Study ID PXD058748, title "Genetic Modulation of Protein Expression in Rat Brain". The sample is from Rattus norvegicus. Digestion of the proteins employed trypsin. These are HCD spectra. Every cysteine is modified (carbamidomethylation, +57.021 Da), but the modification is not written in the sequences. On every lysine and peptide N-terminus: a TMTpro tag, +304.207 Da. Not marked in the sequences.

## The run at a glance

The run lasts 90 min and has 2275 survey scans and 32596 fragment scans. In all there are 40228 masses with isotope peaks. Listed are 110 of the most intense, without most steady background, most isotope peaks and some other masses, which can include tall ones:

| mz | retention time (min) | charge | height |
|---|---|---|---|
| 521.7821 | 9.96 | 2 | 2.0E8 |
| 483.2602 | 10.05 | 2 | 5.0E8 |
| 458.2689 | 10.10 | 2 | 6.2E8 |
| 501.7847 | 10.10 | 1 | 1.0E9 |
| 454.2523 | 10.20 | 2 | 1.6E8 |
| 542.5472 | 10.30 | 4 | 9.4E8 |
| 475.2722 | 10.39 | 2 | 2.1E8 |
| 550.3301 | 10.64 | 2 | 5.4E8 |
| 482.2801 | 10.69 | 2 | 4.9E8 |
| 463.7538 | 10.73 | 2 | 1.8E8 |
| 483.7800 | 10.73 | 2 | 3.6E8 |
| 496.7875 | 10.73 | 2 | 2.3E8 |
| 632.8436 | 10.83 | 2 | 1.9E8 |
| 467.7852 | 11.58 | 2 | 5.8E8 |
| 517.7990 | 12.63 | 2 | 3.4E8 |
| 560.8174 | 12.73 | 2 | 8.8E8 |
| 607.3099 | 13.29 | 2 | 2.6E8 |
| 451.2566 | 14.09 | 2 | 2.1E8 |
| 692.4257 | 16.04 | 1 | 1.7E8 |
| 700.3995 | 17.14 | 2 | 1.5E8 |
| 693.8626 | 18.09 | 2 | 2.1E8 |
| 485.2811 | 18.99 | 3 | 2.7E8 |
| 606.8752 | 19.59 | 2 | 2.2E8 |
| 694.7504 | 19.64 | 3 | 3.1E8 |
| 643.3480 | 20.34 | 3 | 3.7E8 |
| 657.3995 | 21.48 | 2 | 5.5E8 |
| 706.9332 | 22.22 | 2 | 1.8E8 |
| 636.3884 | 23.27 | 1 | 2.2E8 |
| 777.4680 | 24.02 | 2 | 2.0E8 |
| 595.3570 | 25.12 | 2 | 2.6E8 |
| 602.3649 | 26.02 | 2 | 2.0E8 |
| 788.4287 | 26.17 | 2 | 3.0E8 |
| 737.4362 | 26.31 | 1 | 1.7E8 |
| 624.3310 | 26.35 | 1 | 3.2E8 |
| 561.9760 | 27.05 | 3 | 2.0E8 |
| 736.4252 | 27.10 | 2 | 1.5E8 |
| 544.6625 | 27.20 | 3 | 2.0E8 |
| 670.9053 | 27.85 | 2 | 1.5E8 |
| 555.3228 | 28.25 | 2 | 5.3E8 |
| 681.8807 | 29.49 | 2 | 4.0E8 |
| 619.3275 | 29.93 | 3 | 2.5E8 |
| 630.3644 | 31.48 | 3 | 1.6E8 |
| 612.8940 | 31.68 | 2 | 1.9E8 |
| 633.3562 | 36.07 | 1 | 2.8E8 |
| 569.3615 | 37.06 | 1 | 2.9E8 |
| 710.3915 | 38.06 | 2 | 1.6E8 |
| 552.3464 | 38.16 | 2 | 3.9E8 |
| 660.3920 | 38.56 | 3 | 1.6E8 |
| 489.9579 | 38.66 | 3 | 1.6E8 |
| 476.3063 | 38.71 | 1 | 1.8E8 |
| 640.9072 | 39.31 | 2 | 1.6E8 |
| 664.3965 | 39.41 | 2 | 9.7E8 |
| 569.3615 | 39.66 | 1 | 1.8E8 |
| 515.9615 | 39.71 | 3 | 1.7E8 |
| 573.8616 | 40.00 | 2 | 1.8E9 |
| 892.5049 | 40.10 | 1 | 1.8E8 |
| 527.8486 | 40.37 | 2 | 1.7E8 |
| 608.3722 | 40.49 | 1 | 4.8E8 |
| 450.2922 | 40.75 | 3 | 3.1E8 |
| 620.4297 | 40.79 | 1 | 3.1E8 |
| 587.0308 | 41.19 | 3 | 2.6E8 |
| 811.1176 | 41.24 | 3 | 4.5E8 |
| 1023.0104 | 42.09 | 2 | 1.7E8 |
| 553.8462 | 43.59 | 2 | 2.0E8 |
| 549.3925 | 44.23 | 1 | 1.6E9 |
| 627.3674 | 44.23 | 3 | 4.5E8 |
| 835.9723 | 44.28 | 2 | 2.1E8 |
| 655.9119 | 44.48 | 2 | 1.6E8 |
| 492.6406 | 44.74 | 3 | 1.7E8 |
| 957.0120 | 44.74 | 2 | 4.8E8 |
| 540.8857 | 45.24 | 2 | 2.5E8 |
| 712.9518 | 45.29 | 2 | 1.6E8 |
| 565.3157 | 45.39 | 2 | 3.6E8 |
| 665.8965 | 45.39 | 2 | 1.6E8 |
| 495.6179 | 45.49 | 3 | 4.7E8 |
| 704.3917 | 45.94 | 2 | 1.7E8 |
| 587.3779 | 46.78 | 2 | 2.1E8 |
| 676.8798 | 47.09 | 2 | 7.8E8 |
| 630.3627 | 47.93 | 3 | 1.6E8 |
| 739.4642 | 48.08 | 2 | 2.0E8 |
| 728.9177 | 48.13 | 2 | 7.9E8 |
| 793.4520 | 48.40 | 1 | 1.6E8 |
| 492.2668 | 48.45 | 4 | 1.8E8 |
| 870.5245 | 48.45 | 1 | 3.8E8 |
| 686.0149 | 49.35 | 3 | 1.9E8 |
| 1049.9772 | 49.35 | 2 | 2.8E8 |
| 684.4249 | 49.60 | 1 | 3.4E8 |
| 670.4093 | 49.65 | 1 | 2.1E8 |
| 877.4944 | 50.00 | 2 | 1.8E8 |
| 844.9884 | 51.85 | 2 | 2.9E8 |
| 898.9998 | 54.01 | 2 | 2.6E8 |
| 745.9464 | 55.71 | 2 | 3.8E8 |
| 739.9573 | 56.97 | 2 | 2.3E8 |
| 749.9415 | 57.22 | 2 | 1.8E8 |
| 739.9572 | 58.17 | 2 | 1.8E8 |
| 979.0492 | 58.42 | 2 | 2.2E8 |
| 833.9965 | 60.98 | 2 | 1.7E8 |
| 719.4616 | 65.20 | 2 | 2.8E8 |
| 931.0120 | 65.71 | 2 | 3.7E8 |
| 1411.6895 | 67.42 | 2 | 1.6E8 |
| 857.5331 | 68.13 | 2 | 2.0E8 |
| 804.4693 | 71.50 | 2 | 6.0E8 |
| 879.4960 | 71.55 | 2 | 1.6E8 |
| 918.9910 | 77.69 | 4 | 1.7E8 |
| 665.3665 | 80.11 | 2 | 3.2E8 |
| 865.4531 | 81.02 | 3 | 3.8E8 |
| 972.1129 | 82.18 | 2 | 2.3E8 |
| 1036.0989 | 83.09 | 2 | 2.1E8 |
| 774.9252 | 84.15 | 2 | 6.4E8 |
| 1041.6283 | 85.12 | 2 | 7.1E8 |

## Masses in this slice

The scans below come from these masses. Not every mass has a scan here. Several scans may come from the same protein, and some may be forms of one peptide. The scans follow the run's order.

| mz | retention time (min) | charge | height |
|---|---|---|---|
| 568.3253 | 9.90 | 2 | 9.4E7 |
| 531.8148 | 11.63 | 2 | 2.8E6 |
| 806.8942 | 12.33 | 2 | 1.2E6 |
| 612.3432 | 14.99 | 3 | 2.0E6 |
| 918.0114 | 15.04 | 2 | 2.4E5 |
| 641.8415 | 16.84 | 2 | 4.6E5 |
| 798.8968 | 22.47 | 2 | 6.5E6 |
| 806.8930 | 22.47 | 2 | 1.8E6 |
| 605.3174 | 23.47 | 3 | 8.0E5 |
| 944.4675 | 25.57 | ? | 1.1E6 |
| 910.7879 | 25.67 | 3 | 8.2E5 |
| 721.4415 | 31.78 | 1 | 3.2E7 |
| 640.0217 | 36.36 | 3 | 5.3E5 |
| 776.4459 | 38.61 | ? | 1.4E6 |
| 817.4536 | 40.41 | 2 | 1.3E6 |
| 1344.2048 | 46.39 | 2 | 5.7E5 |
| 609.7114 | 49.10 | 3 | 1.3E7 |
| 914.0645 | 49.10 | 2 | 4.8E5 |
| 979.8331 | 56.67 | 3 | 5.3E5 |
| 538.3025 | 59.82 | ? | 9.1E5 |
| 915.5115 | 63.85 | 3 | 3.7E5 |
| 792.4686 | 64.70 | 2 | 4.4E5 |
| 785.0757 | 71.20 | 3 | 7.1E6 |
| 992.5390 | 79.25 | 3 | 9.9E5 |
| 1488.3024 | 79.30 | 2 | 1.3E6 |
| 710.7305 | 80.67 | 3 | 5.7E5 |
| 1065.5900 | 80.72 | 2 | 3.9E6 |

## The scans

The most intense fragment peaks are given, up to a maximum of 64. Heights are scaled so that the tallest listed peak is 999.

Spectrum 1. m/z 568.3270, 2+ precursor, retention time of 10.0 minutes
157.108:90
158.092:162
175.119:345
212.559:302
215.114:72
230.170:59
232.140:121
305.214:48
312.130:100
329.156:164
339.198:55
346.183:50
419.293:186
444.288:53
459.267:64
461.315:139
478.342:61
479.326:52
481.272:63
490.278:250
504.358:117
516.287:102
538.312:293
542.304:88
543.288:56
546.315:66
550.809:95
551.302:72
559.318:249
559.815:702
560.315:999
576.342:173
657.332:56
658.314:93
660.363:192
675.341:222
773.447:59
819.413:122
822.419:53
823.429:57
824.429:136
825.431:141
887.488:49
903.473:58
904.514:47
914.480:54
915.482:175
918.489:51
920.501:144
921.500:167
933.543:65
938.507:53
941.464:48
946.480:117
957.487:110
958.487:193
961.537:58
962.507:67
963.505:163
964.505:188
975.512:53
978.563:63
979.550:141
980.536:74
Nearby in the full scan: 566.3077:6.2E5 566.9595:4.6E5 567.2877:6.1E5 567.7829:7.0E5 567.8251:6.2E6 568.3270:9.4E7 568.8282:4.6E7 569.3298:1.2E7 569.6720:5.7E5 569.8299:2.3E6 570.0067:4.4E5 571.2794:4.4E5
Ranking:
1. RDTINGR [99%]
Protein: Spectrin alpha chain, non-erythrocytic 1 (Sptan1, P16086)
Interpreted peaks: 157.108 [y1-18], 158.092 [y1-17], 175.119 [y1], 215.114 [y2-17], 232.140 [y2], 305.214 [cleaved tag], 329.156 [y3-17], 346.183 [y3], 459.267 [y4], 461.315 [b1], 481.272 [b6(2+)], 542.304 [y5-18], 543.288 [y5-17], 559.318 [precursor-18(2+)], 559.815 [precursor-17(2+)], 560.315 [y5], 576.342 [b2], 657.332 [y6-18], 658.314 [y6-17], 660.363 [b3-17], 675.341 [y6], 773.447 [b4-17], 887.488 [b5-17], 904.514 [b5], 933.543 [a6], 961.537 [b6]

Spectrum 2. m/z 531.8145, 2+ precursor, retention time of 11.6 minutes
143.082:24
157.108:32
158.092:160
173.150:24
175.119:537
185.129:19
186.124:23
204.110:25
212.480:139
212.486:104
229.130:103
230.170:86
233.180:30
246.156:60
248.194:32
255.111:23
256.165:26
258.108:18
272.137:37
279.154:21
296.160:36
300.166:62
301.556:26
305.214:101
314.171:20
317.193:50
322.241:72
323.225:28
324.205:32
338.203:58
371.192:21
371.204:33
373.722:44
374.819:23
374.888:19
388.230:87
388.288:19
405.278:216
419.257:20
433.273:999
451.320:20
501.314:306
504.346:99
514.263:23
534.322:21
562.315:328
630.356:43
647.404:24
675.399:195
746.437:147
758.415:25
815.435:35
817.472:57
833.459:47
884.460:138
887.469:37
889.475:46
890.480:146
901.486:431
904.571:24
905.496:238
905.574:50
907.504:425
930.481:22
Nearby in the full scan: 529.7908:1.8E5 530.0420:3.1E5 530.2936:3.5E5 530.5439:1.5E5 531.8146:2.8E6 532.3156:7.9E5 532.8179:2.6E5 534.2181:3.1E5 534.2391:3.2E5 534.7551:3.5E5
Ranking:
1. QEIAAAR [98%]
Protein: Cyclin-G-associated kinase (Gak, P97874) (or a close relative)
Interpreted peaks: 143.082 [internal AA], 157.108 [y1-18], 158.092 [y1-17], 175.119 [y1], 185.129 [internal IA], 229.130 [y2-17], 246.156 [y2], 256.165 [internal IAA], 296.160 [internal EIA-18], 300.166 [y3-17], 305.214 [cleaved tag], 314.171 [internal EIA], 317.193 [y3], 371.204 [y4-17], 388.230 [y4], 405.278 [a1], 433.273 [b1], 501.314 [y5], 534.322 [a2], 562.315 [b2], 630.356 [y6], 647.404 [a3], 675.399 [b3], 746.437 [b4], 817.472 [b5]

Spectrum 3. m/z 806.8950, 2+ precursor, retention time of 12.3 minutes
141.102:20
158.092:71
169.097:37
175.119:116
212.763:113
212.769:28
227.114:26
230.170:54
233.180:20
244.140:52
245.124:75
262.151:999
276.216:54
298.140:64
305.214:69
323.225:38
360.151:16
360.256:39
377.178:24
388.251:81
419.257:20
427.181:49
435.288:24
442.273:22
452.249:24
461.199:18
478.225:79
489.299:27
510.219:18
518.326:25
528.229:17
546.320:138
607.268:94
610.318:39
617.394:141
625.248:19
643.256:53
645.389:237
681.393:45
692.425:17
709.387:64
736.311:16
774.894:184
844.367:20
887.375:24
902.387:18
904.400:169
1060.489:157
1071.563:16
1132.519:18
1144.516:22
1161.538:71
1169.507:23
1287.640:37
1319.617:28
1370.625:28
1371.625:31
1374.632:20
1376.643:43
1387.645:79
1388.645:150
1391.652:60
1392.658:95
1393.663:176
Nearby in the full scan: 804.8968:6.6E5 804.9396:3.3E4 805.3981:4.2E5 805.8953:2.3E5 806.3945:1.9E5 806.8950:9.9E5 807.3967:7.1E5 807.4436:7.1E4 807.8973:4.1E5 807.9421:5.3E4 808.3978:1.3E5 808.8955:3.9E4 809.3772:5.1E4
Ranking:
1. M(+15.99)TGVPAEETDSR [99%]
Protein: Oxidation resistance protein 1 (Oxr1, Q4V8B0)
Interpreted peaks: 141.102 [internal PA-28], 158.092 [y1-17], 169.097 [internal PA], 175.119 [y1], 244.140 [y2-18], 245.124 [y2-17], 262.151 [y2], 298.140 [internal PAE], 305.214 [cleaved tag], 360.151 [y3-17], 377.178 [y3], 427.181 [internal PAEE], 452.249 [b1], 461.199 [y4-17], 478.225 [y4], 489.299 [b2-64], 528.229 [internal PAEET], 546.320 [b3-64], 607.268 [y5], 610.318 [b3], 643.256 [internal PAEETD], 645.389 [b4-64], 681.393 [a4], 709.387 [b4], 736.311 [y6], 774.894 [precursor-64(2+)], 887.375 [y8-17], 904.400 [y8], 1060.489 [y10], 1071.563 [b8-64], 1144.516 [y11-17], 1161.538 [y11], 1287.640 [b10-64]

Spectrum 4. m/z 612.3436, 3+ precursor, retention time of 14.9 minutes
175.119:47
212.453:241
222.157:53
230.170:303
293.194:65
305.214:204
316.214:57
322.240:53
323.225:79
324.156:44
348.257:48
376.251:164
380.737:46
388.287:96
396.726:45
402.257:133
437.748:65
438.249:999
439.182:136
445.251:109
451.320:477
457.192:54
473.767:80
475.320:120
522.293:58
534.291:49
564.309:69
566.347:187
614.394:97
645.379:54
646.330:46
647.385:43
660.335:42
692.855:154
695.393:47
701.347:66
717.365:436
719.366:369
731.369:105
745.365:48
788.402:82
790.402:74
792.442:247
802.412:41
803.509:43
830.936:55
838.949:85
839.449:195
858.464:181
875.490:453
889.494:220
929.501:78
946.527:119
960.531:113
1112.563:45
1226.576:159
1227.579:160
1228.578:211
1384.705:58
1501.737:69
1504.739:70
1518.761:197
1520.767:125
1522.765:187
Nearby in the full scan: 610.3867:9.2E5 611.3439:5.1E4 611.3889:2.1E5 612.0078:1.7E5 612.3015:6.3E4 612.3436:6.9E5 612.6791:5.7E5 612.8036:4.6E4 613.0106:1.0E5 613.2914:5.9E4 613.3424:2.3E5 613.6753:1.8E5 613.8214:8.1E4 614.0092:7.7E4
Ranking:
1. AVREDAPPEDK [99%]
Protein: Phosphatidate cytidylyltransferase 2 (Cds2, Q91XU8)
Interpreted peaks: 305.214 [cleaved tag], 316.214 [b3(2+)], 324.156 [internal PPE], 348.257 [a1], 376.251 [b1], 380.737 [b4(2+)], 396.726 [y4(2+)], 438.249 [b5(2+)], 439.182 [internal PPED], 445.251 [y5(2+)], 451.320 [y1], 473.767 [b6(2+)], 475.320 [b2], 522.293 [b7(2+)], 566.347 [y2], 614.394 [b3-17], 692.855 [b10(2+)], 695.393 [y3], 792.442 [y4], 858.464 [b5-17], 875.490 [b5], 889.494 [y5], 929.501 [b6-17], 946.527 [b6], 960.531 [y6], 1384.705 [b10]

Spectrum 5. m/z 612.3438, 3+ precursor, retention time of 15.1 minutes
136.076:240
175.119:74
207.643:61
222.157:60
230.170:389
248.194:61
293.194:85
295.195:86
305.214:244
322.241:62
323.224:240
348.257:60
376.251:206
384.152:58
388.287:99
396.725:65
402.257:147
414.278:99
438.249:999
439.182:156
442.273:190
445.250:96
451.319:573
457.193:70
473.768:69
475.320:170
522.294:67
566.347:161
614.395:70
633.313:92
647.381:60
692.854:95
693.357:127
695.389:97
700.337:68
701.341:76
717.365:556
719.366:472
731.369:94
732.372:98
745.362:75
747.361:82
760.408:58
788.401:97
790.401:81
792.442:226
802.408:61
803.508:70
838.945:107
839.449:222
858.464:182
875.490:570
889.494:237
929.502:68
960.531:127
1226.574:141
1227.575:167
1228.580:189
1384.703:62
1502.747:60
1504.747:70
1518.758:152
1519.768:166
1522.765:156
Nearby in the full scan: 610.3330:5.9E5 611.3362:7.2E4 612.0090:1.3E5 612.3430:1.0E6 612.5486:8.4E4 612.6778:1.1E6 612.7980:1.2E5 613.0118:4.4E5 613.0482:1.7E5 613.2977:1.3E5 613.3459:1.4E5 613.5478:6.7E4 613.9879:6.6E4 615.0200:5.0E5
Same precursor as scan 4 and at about the same time. Shared peaks include scan 4's y1, y2, y3, y4, y4(2+), y5, y5(2+) and y6.
Ranking:
1. AVREDAPPEDK [99%]
Protein: Phosphatidate cytidylyltransferase 2 (Cds2, Q91XU8)
Interpreted peaks: 305.214 [cleaved tag], 348.257 [a1], 376.251 [b1], 396.725 [y4(2+)], 438.249 [b5(2+)], 439.182 [internal PPED], 445.250 [y5(2+)], 451.319 [y1], 473.768 [b6(2+)], 475.320 [b2], 522.294 [b7(2+)], 566.347 [y2], 614.395 [b3-17], 692.854 [b10(2+)], 693.357 [b10(2+) isotope], 695.389 [y3], 792.442 [y4], 858.464 [b5-17], 875.490 [b5], 889.494 [y5], 929.502 [b6-17], 960.531 [y6], 1384.703 [b10]

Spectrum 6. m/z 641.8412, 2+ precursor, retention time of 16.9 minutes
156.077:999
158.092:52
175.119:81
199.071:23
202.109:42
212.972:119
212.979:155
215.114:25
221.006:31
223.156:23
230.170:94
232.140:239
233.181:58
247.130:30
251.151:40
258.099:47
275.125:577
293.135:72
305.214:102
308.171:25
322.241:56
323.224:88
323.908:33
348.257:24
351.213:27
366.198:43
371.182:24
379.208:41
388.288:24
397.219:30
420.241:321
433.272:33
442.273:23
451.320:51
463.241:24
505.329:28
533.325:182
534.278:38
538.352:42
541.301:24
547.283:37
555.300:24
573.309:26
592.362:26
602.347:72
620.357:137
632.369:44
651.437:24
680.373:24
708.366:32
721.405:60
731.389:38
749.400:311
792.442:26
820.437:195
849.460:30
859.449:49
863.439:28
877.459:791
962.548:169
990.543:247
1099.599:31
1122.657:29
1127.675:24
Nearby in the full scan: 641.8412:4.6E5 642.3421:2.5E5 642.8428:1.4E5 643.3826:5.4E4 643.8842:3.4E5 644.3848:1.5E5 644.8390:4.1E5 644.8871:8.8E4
Ranking:
1. DLSEAGLHH [99%]
Protein: a variant or close relative of IQ motif and SEC7 domain-containing protein 1 (Iqsec1, A0A0G2JUG7)
Interpreted peaks: 156.077 [y1], 223.156 [internal LH-28], 251.151 [internal LH], 275.125 [y2-18], 293.135 [y2], 305.214 [cleaved tag], 308.171 [internal GLH], 379.208 [internal AGLH], 420.241 [b1], 463.241 [y4], 505.329 [a2], 533.325 [b2], 534.278 [y5], 555.300 [b8-18(2+)], 592.362 [a3], 602.347 [b3-18], 620.357 [b3], 721.405 [a4], 731.389 [b4-18], 749.400 [b4], 792.442 [a5], 820.437 [b5], 849.460 [a6], 859.449 [b6-18], 863.439 [y8], 877.459 [b6], 962.548 [a7], 990.543 [b7]

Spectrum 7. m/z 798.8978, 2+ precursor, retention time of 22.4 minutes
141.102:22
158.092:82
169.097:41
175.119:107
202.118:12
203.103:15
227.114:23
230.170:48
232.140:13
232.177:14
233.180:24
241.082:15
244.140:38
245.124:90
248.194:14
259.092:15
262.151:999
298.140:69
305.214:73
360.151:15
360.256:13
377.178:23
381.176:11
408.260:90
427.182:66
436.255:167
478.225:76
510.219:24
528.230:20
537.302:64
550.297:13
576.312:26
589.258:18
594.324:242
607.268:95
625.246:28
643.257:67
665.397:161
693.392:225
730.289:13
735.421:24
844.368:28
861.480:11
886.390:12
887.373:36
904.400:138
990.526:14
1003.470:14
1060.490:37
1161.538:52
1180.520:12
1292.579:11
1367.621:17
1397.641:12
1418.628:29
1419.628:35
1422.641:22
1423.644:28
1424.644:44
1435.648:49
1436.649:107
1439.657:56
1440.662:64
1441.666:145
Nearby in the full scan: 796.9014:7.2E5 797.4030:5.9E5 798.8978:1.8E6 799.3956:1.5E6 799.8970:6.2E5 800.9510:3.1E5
Relative to scan 3, this peptide measures about 15.99 Da lighter. The peaks in common include that scan's y1, y2, y3, y4, y5, y8, y10 and y11. Moved by the same mass: scan 3's b1 to 436.255, b3 to 594.324, b4 to 693.392.
Ranking:
1. MTGVPAEETDSR [99%]
Protein: Oxidation resistance protein 1 (Oxr1, Q4V8B0)
Interpreted peaks: 141.102 [internal PA-28], 158.092 [y1-17], 169.097 [internal PA], 175.119 [y1], 241.082 [internal EE-18], 244.140 [y2-18], 245.124 [y2-17], 259.092 [internal EE], 262.151 [y2], 298.140 [internal PAE], 305.214 [cleaved tag], 360.151 [y3-17], 377.178 [y3], 408.260 [a1], 427.182 [internal PAEE], 436.255 [b1], 478.225 [y4], 528.230 [internal PAEET], 537.302 [b2], 576.312 [b3-18], 589.258 [y5-18], 594.324 [b3], 607.268 [y5], 643.257 [internal PAEETD], 665.397 [a4], 693.392 [b4], 861.480 [b6], 886.390 [y8-18], 887.373 [y8-17], 904.400 [y8], 990.526 [b7], 1003.470 [y9], 1060.490 [y10], 1161.538 [y11]

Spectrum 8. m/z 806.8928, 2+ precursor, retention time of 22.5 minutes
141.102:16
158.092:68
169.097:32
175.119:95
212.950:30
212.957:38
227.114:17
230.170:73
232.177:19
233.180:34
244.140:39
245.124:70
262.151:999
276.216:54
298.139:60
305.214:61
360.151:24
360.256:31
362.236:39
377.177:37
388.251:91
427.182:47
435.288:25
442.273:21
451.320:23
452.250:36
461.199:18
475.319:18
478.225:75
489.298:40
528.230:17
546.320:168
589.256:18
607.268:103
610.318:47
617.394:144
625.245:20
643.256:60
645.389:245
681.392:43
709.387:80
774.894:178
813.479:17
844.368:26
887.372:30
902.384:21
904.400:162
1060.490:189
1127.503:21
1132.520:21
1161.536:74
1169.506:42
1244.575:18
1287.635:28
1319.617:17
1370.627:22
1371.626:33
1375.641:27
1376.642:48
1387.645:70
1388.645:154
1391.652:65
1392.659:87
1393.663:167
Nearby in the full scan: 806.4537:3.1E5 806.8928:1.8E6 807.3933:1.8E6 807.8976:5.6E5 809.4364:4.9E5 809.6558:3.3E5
Same precursor as scan 3, but 10 min later. Shared peaks include that scan's y1, y2, y3, y4, y5, y8, y10 and y11.
Ranking:
1. M(+15.99)TGVPAEETDSR [99%]
Protein: Oxidation resistance protein 1 (Oxr1, Q4V8B0)
Interpreted peaks: 141.102 [internal PA-28], 158.092 [y1-17], 169.097 [internal PA], 175.119 [y1], 244.140 [y2-18], 245.124 [y2-17], 262.151 [y2], 298.139 [internal PAE], 305.214 [cleaved tag], 360.151 [y3-17], 377.177 [y3], 427.182 [internal PAEE], 452.250 [b1], 461.199 [y4-17], 478.225 [y4], 489.298 [b2-64], 528.230 [internal PAEET], 546.320 [b3-64], 589.256 [y5-18], 607.268 [y5], 610.318 [b3], 643.256 [internal PAEETD], 645.389 [b4-64], 681.392 [a4], 709.387 [b4], 774.894 [precursor-64(2+)], 813.479 [b6-64], 887.372 [y8-17], 904.400 [y8], 1060.490 [y10], 1161.536 [y11], 1287.635 [b10-64]

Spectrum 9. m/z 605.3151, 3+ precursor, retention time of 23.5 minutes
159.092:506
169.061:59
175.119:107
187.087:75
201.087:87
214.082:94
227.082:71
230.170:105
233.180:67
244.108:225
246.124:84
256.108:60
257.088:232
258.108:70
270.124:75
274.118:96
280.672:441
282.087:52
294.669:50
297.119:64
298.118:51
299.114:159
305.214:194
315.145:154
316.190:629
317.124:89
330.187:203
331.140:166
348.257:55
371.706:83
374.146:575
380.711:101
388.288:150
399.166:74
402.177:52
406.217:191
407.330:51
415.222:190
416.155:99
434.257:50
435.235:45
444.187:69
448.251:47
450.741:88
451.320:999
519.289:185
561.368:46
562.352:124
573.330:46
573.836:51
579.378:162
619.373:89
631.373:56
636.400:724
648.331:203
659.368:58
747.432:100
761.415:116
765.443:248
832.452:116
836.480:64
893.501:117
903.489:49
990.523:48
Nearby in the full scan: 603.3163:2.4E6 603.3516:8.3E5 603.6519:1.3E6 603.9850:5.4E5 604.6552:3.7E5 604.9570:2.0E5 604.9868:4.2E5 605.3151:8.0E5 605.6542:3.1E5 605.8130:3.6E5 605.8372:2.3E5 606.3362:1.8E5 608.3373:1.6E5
Ranking:
1. EM(+15.99)AATSAAIEAATTR [90%]
Protein: Huntingtin interacting protein 1 (Hip1, A0A8I6GA90)
Interpreted peaks: 175.119 [y1], 305.214 [cleaved tag], 434.257 [b1], 448.251 [y4], 519.289 [y5], 648.331 [y6], 659.368 [b4-64], 761.415 [y7], 832.452 [y8], 903.489 [y9], 990.523 [y10]

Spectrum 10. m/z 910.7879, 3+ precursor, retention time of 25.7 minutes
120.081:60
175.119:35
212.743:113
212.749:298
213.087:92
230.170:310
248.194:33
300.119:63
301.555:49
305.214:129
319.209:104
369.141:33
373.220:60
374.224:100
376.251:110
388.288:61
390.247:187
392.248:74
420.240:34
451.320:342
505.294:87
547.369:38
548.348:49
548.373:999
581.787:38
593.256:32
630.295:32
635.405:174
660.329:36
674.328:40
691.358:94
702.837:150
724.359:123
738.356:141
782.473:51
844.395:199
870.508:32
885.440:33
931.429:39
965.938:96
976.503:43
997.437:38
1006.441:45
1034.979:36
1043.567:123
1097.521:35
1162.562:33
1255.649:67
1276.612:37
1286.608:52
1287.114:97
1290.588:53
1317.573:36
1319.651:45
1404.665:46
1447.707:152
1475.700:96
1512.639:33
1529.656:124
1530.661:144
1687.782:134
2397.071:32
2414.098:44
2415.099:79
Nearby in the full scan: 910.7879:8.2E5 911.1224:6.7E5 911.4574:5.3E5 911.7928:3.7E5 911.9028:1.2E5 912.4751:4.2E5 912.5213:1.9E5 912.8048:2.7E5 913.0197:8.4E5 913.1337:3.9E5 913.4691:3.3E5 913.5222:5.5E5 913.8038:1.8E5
Ranking:
1. AEGEREGEGGAGAPDSSSFSPK [99%]
Protein: Microtubule-associated protein 1A (Map1a, P34926)
Interpreted peaks: 120.081 [Imm-F], 213.087 [internal PD], 300.119 [internal PDS], 305.214 [cleaved tag], 376.251 [b1], 451.320 [y1], 505.294 [b2], 548.373 [y2], 581.787 [b8(2+)], 630.295 [b10-17(2+)], 635.405 [y3], 674.328 [b11(2+)], 691.358 [b4], 702.837 [b12(2+)], 738.356 [b13(2+)], 782.473 [y4], 844.395 [b15(2+)], 931.429 [b17(2+)], 965.938 [b18-18(2+)], 976.503 [b6], 1043.567 [y7], 1162.562 [b8], 1255.649 [y9], 1276.612 [b10], 1404.665 [b12], 1447.707 [a13], 1475.700 [b13], 1687.782 [b15]

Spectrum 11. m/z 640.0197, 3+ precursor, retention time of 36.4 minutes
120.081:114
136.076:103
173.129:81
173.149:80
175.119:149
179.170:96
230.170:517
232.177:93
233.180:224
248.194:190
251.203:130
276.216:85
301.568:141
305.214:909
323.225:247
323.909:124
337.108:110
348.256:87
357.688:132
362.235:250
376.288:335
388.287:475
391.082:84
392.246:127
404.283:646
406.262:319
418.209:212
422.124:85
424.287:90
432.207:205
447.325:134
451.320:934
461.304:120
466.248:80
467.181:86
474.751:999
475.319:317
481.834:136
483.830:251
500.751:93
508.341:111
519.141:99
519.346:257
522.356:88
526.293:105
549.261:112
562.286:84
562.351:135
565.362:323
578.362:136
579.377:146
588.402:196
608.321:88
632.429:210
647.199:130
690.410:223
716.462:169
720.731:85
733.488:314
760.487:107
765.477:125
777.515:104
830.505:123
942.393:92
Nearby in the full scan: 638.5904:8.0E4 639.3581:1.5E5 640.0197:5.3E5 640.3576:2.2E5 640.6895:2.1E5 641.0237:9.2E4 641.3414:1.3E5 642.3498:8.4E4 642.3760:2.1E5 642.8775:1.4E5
Ranking:
1. TSDDM(+15.99)GLLTVNK [90%]
Protein: Bifunctional epoxide hydrolase 2 (Ephx2, P80299)
Interpreted peaks: 305.214 [cleaved tag], 406.262 [b1], 451.320 [y1], 565.362 [y2], 608.321 [b3], 765.477 [y4]

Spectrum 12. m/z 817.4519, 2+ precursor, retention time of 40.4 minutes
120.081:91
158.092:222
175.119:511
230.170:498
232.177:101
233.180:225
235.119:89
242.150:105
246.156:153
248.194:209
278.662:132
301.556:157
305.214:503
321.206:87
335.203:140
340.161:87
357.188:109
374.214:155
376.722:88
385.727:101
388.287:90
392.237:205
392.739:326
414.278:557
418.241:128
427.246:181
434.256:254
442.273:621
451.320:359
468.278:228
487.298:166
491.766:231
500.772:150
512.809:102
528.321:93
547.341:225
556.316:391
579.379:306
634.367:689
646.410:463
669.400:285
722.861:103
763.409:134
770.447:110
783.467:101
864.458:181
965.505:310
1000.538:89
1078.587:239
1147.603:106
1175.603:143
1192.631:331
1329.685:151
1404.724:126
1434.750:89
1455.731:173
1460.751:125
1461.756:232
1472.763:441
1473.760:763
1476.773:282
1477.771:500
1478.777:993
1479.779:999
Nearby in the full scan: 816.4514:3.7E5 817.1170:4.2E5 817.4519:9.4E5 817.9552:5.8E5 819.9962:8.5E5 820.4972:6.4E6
Ranking:
1. HNLTTEFLQAR [99%]
Protein: Chloride channel protein (Clcn6, A6IU39)
Interpreted peaks: 120.081 [Imm-F], 158.092 [y1-17], 175.119 [y1], 246.156 [y2], 305.214 [cleaved tag], 357.188 [y3-17], 374.214 [y3], 414.278 [a1], 427.246 [b5-18(2+)], 442.273 [b1], 487.298 [y4], 491.766 [b6-18(2+)], 500.772 [b6(2+)], 528.321 [a2], 556.316 [b2], 634.367 [y5], 669.400 [b3], 763.409 [y6], 770.447 [b4], 864.458 [y7], 965.505 [y8], 1000.538 [b6], 1078.587 [y9], 1147.603 [b7], 1175.603 [y10-17], 1192.631 [y10]

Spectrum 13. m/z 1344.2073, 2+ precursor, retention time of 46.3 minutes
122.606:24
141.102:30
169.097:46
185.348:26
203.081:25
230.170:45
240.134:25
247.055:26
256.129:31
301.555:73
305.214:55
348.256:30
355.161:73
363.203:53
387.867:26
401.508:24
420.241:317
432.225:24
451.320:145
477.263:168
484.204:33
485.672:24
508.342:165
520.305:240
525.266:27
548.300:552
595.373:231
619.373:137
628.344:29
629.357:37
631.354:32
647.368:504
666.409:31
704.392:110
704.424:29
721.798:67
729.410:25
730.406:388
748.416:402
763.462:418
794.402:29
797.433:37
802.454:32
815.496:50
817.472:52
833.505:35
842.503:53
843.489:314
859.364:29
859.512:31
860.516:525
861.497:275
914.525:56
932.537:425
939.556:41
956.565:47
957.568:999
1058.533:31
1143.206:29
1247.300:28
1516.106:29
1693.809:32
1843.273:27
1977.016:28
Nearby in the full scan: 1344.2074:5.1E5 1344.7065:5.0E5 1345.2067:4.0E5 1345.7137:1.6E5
Ranking:
1. DGAVTLAPAADEEGEPPPASGK [99%]
Protein: Spire-type actin nucleation factor 1 (Spire1, A0A0G2JZR0)
Interpreted peaks: 141.102 [internal AP-28], 169.097 [internal AP], 240.134 [internal APA], 256.129 [internal PAS], 305.214 [cleaved tag], 355.161 [internal PAAD], 363.203 [internal PPPA], 420.241 [b1], 451.320 [y1], 477.263 [b2], 484.204 [internal PAADE], 508.342 [y2], 520.305 [a3], 548.300 [b3], 595.373 [y3], 619.373 [a4], 629.357 [b4-18], 647.368 [b4], 666.409 [y4], 730.406 [b5-18], 748.416 [b5], 763.462 [y5], 794.402 [y13(2+)], 833.505 [a6], 842.503 [y6-18], 843.489 [b6-18], 860.516 [y6], 861.497 [b6], 914.525 [b7-18], 932.537 [b7], 939.556 [y7-18], 957.568 [y7]

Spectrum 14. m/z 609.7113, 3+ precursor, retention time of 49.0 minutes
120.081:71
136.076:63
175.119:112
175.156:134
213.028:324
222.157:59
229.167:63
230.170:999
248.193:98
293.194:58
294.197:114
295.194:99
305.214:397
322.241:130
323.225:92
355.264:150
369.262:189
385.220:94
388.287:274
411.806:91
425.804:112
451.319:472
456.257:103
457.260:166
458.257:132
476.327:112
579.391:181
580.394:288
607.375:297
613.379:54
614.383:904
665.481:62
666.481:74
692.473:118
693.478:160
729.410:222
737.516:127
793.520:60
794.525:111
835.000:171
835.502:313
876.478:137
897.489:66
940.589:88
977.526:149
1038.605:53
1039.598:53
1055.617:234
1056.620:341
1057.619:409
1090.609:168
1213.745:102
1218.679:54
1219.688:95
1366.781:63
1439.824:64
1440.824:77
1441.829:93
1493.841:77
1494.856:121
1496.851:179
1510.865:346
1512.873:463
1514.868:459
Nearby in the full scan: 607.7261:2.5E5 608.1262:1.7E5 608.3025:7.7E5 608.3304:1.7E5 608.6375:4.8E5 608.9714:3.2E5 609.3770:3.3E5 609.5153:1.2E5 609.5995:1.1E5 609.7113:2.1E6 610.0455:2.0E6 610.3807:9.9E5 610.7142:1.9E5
Ranking:
1. KLTFDYK [99%]
Protein: Serine/threonine-protein phosphatase 2A activator (Ptpa, F7FF51)
Interpreted peaks: 120.081 [Imm-F], 136.076 [Imm-Y], 305.214 [cleaved tag], 369.262 [b1(2+)], 425.804 [b2(2+)], 451.319 [y1], 476.327 [b3(2+)], 607.375 [b5(2+)], 614.383 [y2], 729.410 [y3], 737.516 [b1], 876.478 [y4], 977.526 [y5], 1090.609 [y6], 1213.745 [b5]

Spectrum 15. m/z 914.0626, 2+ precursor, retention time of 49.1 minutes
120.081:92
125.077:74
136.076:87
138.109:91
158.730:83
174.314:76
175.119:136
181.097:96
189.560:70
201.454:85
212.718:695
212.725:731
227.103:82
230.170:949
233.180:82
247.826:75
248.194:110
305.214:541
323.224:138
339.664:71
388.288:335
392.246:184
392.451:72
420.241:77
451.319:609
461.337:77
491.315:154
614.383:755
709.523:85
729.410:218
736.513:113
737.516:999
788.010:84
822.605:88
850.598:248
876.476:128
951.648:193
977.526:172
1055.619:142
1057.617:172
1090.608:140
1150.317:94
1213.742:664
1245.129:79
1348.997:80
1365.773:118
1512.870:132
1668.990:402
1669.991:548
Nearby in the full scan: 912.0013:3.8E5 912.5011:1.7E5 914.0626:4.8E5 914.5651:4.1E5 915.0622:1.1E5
The same neutral mass as scan 14, in a different charge state and at about the same time. Recurring here: that scan's b1, b5, y1, y2, y3, y4, y5 and y6.
Ranking:
1. KLTFDYK [99%]
Protein: Serine/threonine-protein phosphatase 2A activator (Ptpa, F7FF51)
Interpreted peaks: 120.081 [Imm-F], 136.076 [Imm-Y], 305.214 [cleaved tag], 451.319 [y1], 614.383 [y2], 709.523 [a1], 729.410 [y3], 737.516 [b1], 822.605 [a2], 850.598 [b2], 876.476 [y4], 951.648 [b3], 977.526 [y5], 1090.608 [y6], 1213.742 [b5]

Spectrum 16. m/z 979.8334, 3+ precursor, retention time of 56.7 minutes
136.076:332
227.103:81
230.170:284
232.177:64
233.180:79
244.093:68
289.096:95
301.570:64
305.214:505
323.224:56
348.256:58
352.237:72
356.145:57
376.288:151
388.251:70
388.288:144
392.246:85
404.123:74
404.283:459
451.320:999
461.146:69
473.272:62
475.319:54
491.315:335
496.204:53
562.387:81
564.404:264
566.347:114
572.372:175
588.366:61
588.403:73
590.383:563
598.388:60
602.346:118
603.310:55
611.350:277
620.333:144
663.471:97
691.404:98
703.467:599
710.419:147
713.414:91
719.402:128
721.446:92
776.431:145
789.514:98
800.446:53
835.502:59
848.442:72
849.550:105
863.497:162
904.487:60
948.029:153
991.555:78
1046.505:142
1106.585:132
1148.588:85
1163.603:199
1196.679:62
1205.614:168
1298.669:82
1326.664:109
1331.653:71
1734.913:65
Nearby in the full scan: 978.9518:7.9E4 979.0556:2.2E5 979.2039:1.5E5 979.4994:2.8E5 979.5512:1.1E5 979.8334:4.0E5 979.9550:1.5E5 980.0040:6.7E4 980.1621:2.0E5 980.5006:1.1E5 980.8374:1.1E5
Ranking:
1. VSVLCQDGYLTQGPEEM(+15.99)VCK [90%]
Protein: Complement factor H (Cfh, Q91YB6)
Interpreted peaks: 136.076 [Imm-Y], 227.103 [internal PE], 244.093 [internal QD], 289.096 [internal CQ], 305.214 [cleaved tag], 356.145 [internal PEE], 376.288 [a1], 404.123 [internal CQD], 404.283 [b1], 451.320 [y1], 461.146 [internal CQDG], 491.315 [b2], 562.387 [a3], 572.372 [b3-18], 590.383 [b3], 611.350 [y2], 703.467 [b4], 710.419 [y3], 835.502 [a5], 863.497 [b5], 991.555 [b6], 1106.585 [b7], 1148.588 [y7-64], 1163.603 [b8], 1205.614 [y8-64], 1298.669 [a9], 1326.664 [b9]
Further peaks fit a co-eluting peptide: SNNVEM(+15.99)DWVLK (2+, m/z 980.03): 564.404 [y2], 620.333 [b3], 663.471 [y3], 719.402 [b4], 848.442 [b5], 849.550 [y4]

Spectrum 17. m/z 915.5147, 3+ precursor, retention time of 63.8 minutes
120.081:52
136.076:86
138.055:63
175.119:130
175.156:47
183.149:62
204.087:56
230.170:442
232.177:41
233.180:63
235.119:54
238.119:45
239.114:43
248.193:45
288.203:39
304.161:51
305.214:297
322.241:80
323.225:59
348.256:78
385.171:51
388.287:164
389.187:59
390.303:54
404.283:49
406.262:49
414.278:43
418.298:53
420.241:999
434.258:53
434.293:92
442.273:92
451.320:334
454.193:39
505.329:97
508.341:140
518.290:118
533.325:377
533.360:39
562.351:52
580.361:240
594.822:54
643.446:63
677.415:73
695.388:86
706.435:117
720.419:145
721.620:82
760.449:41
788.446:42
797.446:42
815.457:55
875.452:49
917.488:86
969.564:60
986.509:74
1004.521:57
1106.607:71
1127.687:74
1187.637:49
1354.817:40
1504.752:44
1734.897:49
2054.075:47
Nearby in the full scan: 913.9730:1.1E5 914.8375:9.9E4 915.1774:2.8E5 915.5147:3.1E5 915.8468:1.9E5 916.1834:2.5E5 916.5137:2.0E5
Ranking:
1. DLPGTESICLNIKDEK [99%]
Protein: PNMA family member 8B (Pnma8b, D3ZQN3)
Interpreted peaks: 305.214 [cleaved tag], 385.171 [internal PGTE], 420.241 [b1], 434.293 [y1-17], 451.320 [y1], 505.329 [a2], 533.325 [b2], 562.351 [y2-18], 580.361 [y2], 695.388 [y3], 760.449 [a5], 788.446 [b5], 917.488 [b6], 986.509 [b7-18], 1004.521 [b7], 1106.607 [y14(2+)], 1127.687 [y4], 1354.817 [y6], 1504.752 [b11]

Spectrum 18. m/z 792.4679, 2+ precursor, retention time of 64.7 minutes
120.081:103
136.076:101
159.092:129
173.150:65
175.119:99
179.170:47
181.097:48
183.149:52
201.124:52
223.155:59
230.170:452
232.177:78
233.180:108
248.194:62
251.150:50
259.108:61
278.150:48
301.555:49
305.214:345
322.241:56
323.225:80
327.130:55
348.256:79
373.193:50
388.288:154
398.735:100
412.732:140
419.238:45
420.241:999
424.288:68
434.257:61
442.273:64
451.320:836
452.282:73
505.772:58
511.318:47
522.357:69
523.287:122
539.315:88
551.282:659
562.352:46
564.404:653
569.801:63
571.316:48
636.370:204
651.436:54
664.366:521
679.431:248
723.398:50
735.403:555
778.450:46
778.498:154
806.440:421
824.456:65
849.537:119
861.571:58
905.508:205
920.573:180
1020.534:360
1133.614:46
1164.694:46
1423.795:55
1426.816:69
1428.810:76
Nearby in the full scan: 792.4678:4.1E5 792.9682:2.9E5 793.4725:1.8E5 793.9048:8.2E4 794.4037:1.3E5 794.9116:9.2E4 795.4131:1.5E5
Ranking:
1. DMIAAVDLK [99%]
Protein: Rho guanine nucleotide exchange factor 28 (Arhgef28, P0C6P5)
Interpreted peaks: 305.214 [cleaved tag], 420.241 [b1], 451.320 [y1], 523.287 [a2], 551.282 [b2], 564.404 [y2], 636.370 [a3], 664.366 [b3], 679.431 [y3], 735.403 [b4], 778.450 [a5], 778.498 [y4], 806.440 [b5], 849.537 [y5], 905.508 [b6], 920.573 [y6], 1020.534 [b7], 1133.614 [b8], 1164.694 [y8]

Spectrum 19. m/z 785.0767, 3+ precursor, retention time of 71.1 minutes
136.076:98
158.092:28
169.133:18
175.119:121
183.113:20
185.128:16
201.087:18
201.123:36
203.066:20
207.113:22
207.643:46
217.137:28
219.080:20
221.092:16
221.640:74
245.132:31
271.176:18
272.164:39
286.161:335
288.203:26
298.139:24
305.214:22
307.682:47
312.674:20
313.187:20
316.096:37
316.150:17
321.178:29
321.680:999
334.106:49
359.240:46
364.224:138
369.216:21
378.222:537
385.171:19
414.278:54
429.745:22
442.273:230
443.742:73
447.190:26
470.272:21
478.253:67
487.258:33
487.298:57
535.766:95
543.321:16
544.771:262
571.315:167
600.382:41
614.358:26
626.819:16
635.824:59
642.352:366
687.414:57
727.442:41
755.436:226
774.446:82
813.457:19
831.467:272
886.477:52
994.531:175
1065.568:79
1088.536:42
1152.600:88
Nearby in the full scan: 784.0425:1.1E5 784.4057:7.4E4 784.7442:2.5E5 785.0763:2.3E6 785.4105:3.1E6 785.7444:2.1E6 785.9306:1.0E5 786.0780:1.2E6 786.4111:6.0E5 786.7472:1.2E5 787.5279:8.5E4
Ranking:
1. HEALMSDLSAYGSSIQALR [99%]
Protein: Spectrin alpha chain, non-erythrocytic 1 (Sptan1, P16086)
Interpreted peaks: 136.076 [Imm-Y], 158.092 [y1-17], 175.119 [y1], 183.113 [internal LS-18], 185.128 [internal AL], 201.087 [internal EA], 201.123 [internal LS], 203.066 [internal SD], 217.137 [internal LM-28], 219.080 [internal MS], 221.092 [internal YG], 221.640 [b1(2+)], 245.132 [internal LM], 271.176 [y2-17], 286.161 [b2(2+)], 288.203 [y2], 298.139 [internal SDL-18], 305.214 [cleaved tag], 312.674 [b3-18(2+)], 313.187 [internal IQA], 316.096 [internal MSD-18], 316.150 [internal SDL], 321.680 [b3(2+)], 334.106 [internal MSD], 359.240 [y3], 369.216 [b4-18(2+)], 378.222 [b4(2+)], 414.278 [a1], 442.273 [b1], 443.742 [b5(2+)], 447.190 [internal LMSD], 470.272 [y4-17], 478.253 [b6-18(2+)], 487.258 [b6(2+)], 487.298 [y4], 535.766 [b7-18(2+)], 543.321 [a2], 544.771 [b7(2+)], 571.315 [b2], 600.382 [y5], 614.358 [a3], 635.824 [b9-18(2+)], 642.352 [b3], 687.414 [y6], 727.442 [a4], 755.436 [b4], 774.446 [y7], 813.457 [y8-18], 831.467 [y8], 886.477 [b5], 994.531 [y9], 1065.568 [y10], 1088.536 [b7], 1152.600 [y11]

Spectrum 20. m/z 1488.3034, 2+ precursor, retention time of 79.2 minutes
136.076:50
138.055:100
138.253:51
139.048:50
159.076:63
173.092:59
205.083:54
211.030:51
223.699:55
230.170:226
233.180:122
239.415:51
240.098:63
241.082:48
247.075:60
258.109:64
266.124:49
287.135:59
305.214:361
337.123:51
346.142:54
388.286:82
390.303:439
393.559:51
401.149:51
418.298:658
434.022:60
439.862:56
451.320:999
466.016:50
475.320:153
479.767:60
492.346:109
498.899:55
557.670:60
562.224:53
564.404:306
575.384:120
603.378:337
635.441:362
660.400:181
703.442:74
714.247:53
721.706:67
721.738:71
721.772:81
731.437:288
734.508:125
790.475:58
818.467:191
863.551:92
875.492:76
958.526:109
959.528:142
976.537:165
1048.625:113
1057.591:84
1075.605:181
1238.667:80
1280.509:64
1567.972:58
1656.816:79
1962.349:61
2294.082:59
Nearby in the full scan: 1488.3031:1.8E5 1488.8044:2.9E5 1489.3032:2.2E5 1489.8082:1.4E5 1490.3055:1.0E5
Ranking:
1. IGQGASGTVYTAMDVATGQEVAIK [99%]
Protein: Serine/threonine-protein kinase PAK 1 (Pak1, P35465)
Interpreted peaks: 136.076 [Imm-Y], 159.076 [internal AS], 173.092 [internal TA], 240.098 [internal QE-18], 247.075 [internal MD], 258.109 [internal QE], 287.135 [internal TGQ], 305.214 [cleaved tag], 346.142 [internal MDV], 390.303 [a1], 418.298 [b1], 451.320 [y1], 475.320 [b2], 564.404 [y2], 575.384 [a3], 603.378 [b3], 635.441 [y3], 660.400 [b4], 703.442 [a5], 731.437 [b5], 734.508 [y4], 790.475 [a6], 818.467 [b6], 863.551 [y5], 875.492 [b7], 958.526 [b8-18], 976.537 [b8], 1048.625 [y7], 1057.591 [b9-18], 1075.605 [b9], 1238.667 [b10], 1656.816 [b14]

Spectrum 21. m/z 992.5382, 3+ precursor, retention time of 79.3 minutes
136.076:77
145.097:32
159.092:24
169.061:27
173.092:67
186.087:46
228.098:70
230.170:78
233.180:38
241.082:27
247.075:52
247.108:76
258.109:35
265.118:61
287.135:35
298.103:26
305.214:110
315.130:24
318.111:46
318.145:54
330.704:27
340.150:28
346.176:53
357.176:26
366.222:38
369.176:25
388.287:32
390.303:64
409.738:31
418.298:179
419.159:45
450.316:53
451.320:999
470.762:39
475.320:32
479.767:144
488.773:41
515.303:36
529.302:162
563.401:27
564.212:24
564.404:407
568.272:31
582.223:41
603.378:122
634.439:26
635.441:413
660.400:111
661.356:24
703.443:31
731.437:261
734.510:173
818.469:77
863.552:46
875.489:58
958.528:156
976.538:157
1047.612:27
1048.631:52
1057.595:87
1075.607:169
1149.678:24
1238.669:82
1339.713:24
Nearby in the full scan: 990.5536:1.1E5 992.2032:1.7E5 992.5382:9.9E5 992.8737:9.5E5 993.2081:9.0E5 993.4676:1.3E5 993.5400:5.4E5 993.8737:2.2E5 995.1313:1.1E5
Same neutral mass as scan 20, in a different charge state and at about the same time. Recurring here: scan 20's b9, b10, y1, y2, y3, y4, y5 and y7.
Ranking:
1. IGQGASGTVYTAMDVATGQEVAIK [99%]
Protein: Serine/threonine-protein kinase PAK 1 (Pak1, P35465)
Interpreted peaks: 136.076 [Imm-Y], 145.097 [internal TA-28], 173.092 [internal TA], 186.087 [internal GQ], 247.075 [internal MD], 247.108 [internal YT-18], 258.109 [internal QE], 265.118 [internal YT], 287.135 [internal TGQ], 305.214 [cleaved tag], 315.130 [internal GQE], 318.111 [internal AMD], 357.176 [internal QEV], 390.303 [a1], 418.298 [b1], 419.159 [internal TAMD], 451.320 [y1], 475.320 [b2], 564.404 [y2], 603.378 [b3], 635.441 [y3], 660.400 [b4], 703.443 [a5], 731.437 [b5], 734.510 [y4], 818.469 [b6], 863.552 [y5], 875.489 [b7], 958.528 [b8-18], 976.538 [b8], 1047.612 [a9], 1048.631 [y7], 1057.595 [b9-18], 1075.607 [b9], 1149.678 [y8], 1238.669 [b10], 1339.713 [b11]

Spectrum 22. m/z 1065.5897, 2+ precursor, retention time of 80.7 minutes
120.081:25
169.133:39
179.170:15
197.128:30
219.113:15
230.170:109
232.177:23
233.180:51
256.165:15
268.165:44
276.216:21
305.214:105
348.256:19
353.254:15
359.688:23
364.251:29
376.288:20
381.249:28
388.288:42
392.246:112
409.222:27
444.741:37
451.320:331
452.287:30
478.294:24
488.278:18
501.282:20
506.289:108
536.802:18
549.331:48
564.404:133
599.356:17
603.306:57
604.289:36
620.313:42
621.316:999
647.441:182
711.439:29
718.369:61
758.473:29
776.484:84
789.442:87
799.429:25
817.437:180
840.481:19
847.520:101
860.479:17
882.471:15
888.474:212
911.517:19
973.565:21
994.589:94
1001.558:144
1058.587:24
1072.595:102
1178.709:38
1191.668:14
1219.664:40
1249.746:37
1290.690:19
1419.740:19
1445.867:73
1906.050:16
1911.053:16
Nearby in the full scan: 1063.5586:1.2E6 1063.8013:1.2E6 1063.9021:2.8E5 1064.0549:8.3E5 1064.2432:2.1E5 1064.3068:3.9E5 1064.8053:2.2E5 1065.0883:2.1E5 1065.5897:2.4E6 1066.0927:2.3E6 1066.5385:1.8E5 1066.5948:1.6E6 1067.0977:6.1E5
Ranking:
1. SNDPVALAFAEM(+15.99)LK [99%]
Protein: Tropomodulin-2 (Tmod2, P70566)
Interpreted peaks: 120.081 [Imm-F], 169.133 [internal PV-28], 197.128 [internal PV], 219.113 [internal AF], 256.165 [internal ALA], 268.165 [internal PVA], 305.214 [cleaved tag], 364.251 [a1], 381.249 [internal PVAL], 392.246 [b1], 451.320 [y1], 452.287 [internal PVALA], 478.294 [a2], 488.278 [b2-18], 506.289 [b2], 564.404 [y2], 599.356 [internal PVALAF], 603.306 [b3-18], 604.289 [b3-17], 621.316 [b3], 647.441 [y3-64], 711.439 [y3], 718.369 [b4], 776.484 [y4-64], 789.442 [a5], 799.429 [b5-18], 817.437 [b5], 840.481 [y4], 847.520 [y5-64], 860.479 [a6], 888.474 [b6], 911.517 [y5], 973.565 [a7], 994.589 [y6-64], 1001.558 [b7], 1058.587 [y6], 1072.595 [b8], 1178.709 [y8-64], 1191.668 [a9], 1219.664 [b9], 1249.746 [y9-64], 1290.690 [b10], 1419.740 [b11], 1445.867 [y11-64]

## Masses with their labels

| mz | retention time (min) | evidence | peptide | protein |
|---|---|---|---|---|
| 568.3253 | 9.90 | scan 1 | RDTINGR | Sptan1 |
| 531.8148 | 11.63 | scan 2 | QEIAAAR | Gak (or a close relative) |
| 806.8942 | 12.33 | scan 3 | M(+15.99)TGVPAEETDSR | Oxr1 |
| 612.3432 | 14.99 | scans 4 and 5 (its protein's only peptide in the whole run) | AVREDAPPEDK | Cds2 (rests on one peptide) |
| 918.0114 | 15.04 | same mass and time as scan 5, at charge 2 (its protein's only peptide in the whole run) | AVREDAPPEDK | Cds2 (rests on one peptide) |
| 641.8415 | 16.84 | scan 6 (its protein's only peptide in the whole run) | DLSEAGLHH | a variant or close relative of Iqsec1 (rests on one peptide) |
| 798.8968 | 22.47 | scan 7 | MTGVPAEETDSR | Oxr1 |
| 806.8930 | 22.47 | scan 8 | M(+15.99)TGVPAEETDSR | Oxr1 |
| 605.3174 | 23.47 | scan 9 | EM(+15.99)AATSAAIEAATTR | Hip1 |
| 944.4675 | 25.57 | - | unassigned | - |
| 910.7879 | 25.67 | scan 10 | AEGEREGEGGAGAPDSSSFSPK | Map1a |
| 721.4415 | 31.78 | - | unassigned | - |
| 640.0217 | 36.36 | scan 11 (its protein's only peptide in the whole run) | TSDDM(+15.99)GLLTVNK | Ephx2 (rests on one peptide) |
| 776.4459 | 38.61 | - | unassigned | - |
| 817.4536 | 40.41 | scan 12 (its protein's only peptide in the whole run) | HNLTTEFLQAR | Clcn6 (rests on one peptide) |
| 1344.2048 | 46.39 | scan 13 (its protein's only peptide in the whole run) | DGAVTLAPAADEEGEPPPASGK | Spire1 (rests on one peptide) |
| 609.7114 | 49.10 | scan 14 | KLTFDYK | Ptpa |
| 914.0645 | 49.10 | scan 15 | KLTFDYK | Ptpa |
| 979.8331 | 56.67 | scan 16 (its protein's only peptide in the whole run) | VSVLCQDGYLTQGPEEM(+15.99)VCK | Cfh (rests on one peptide) |
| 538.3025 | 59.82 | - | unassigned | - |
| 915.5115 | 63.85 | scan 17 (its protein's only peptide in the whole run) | DLPGTESICLNIKDEK | Pnma8b (rests on one peptide) |
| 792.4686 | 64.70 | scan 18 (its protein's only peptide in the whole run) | DMIAAVDLK | Arhgef28 (rests on one peptide) |
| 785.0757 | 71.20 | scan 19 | HEALMSDLSAYGSSIQALR | Sptan1 |
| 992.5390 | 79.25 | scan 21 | IGQGASGTVYTAMDVATGQEVAIK | Pak1 |
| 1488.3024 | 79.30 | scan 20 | IGQGASGTVYTAMDVATGQEVAIK | Pak1 |
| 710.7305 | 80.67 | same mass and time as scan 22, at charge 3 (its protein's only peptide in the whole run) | SNDPVALAFAEM(+15.99)LK | Tmod2 (rests on one peptide) |
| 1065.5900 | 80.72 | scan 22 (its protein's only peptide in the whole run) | SNDPVALAFAEM(+15.99)LK | Tmod2 (rests on one peptide) |

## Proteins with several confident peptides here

- Scans 1 and 19: 2 peptides of Spectrin alpha chain, non-erythrocytic 1 (Sptan1, P16086). These scans cover residues 932-950 and 1739-1745 of its 2472 residues.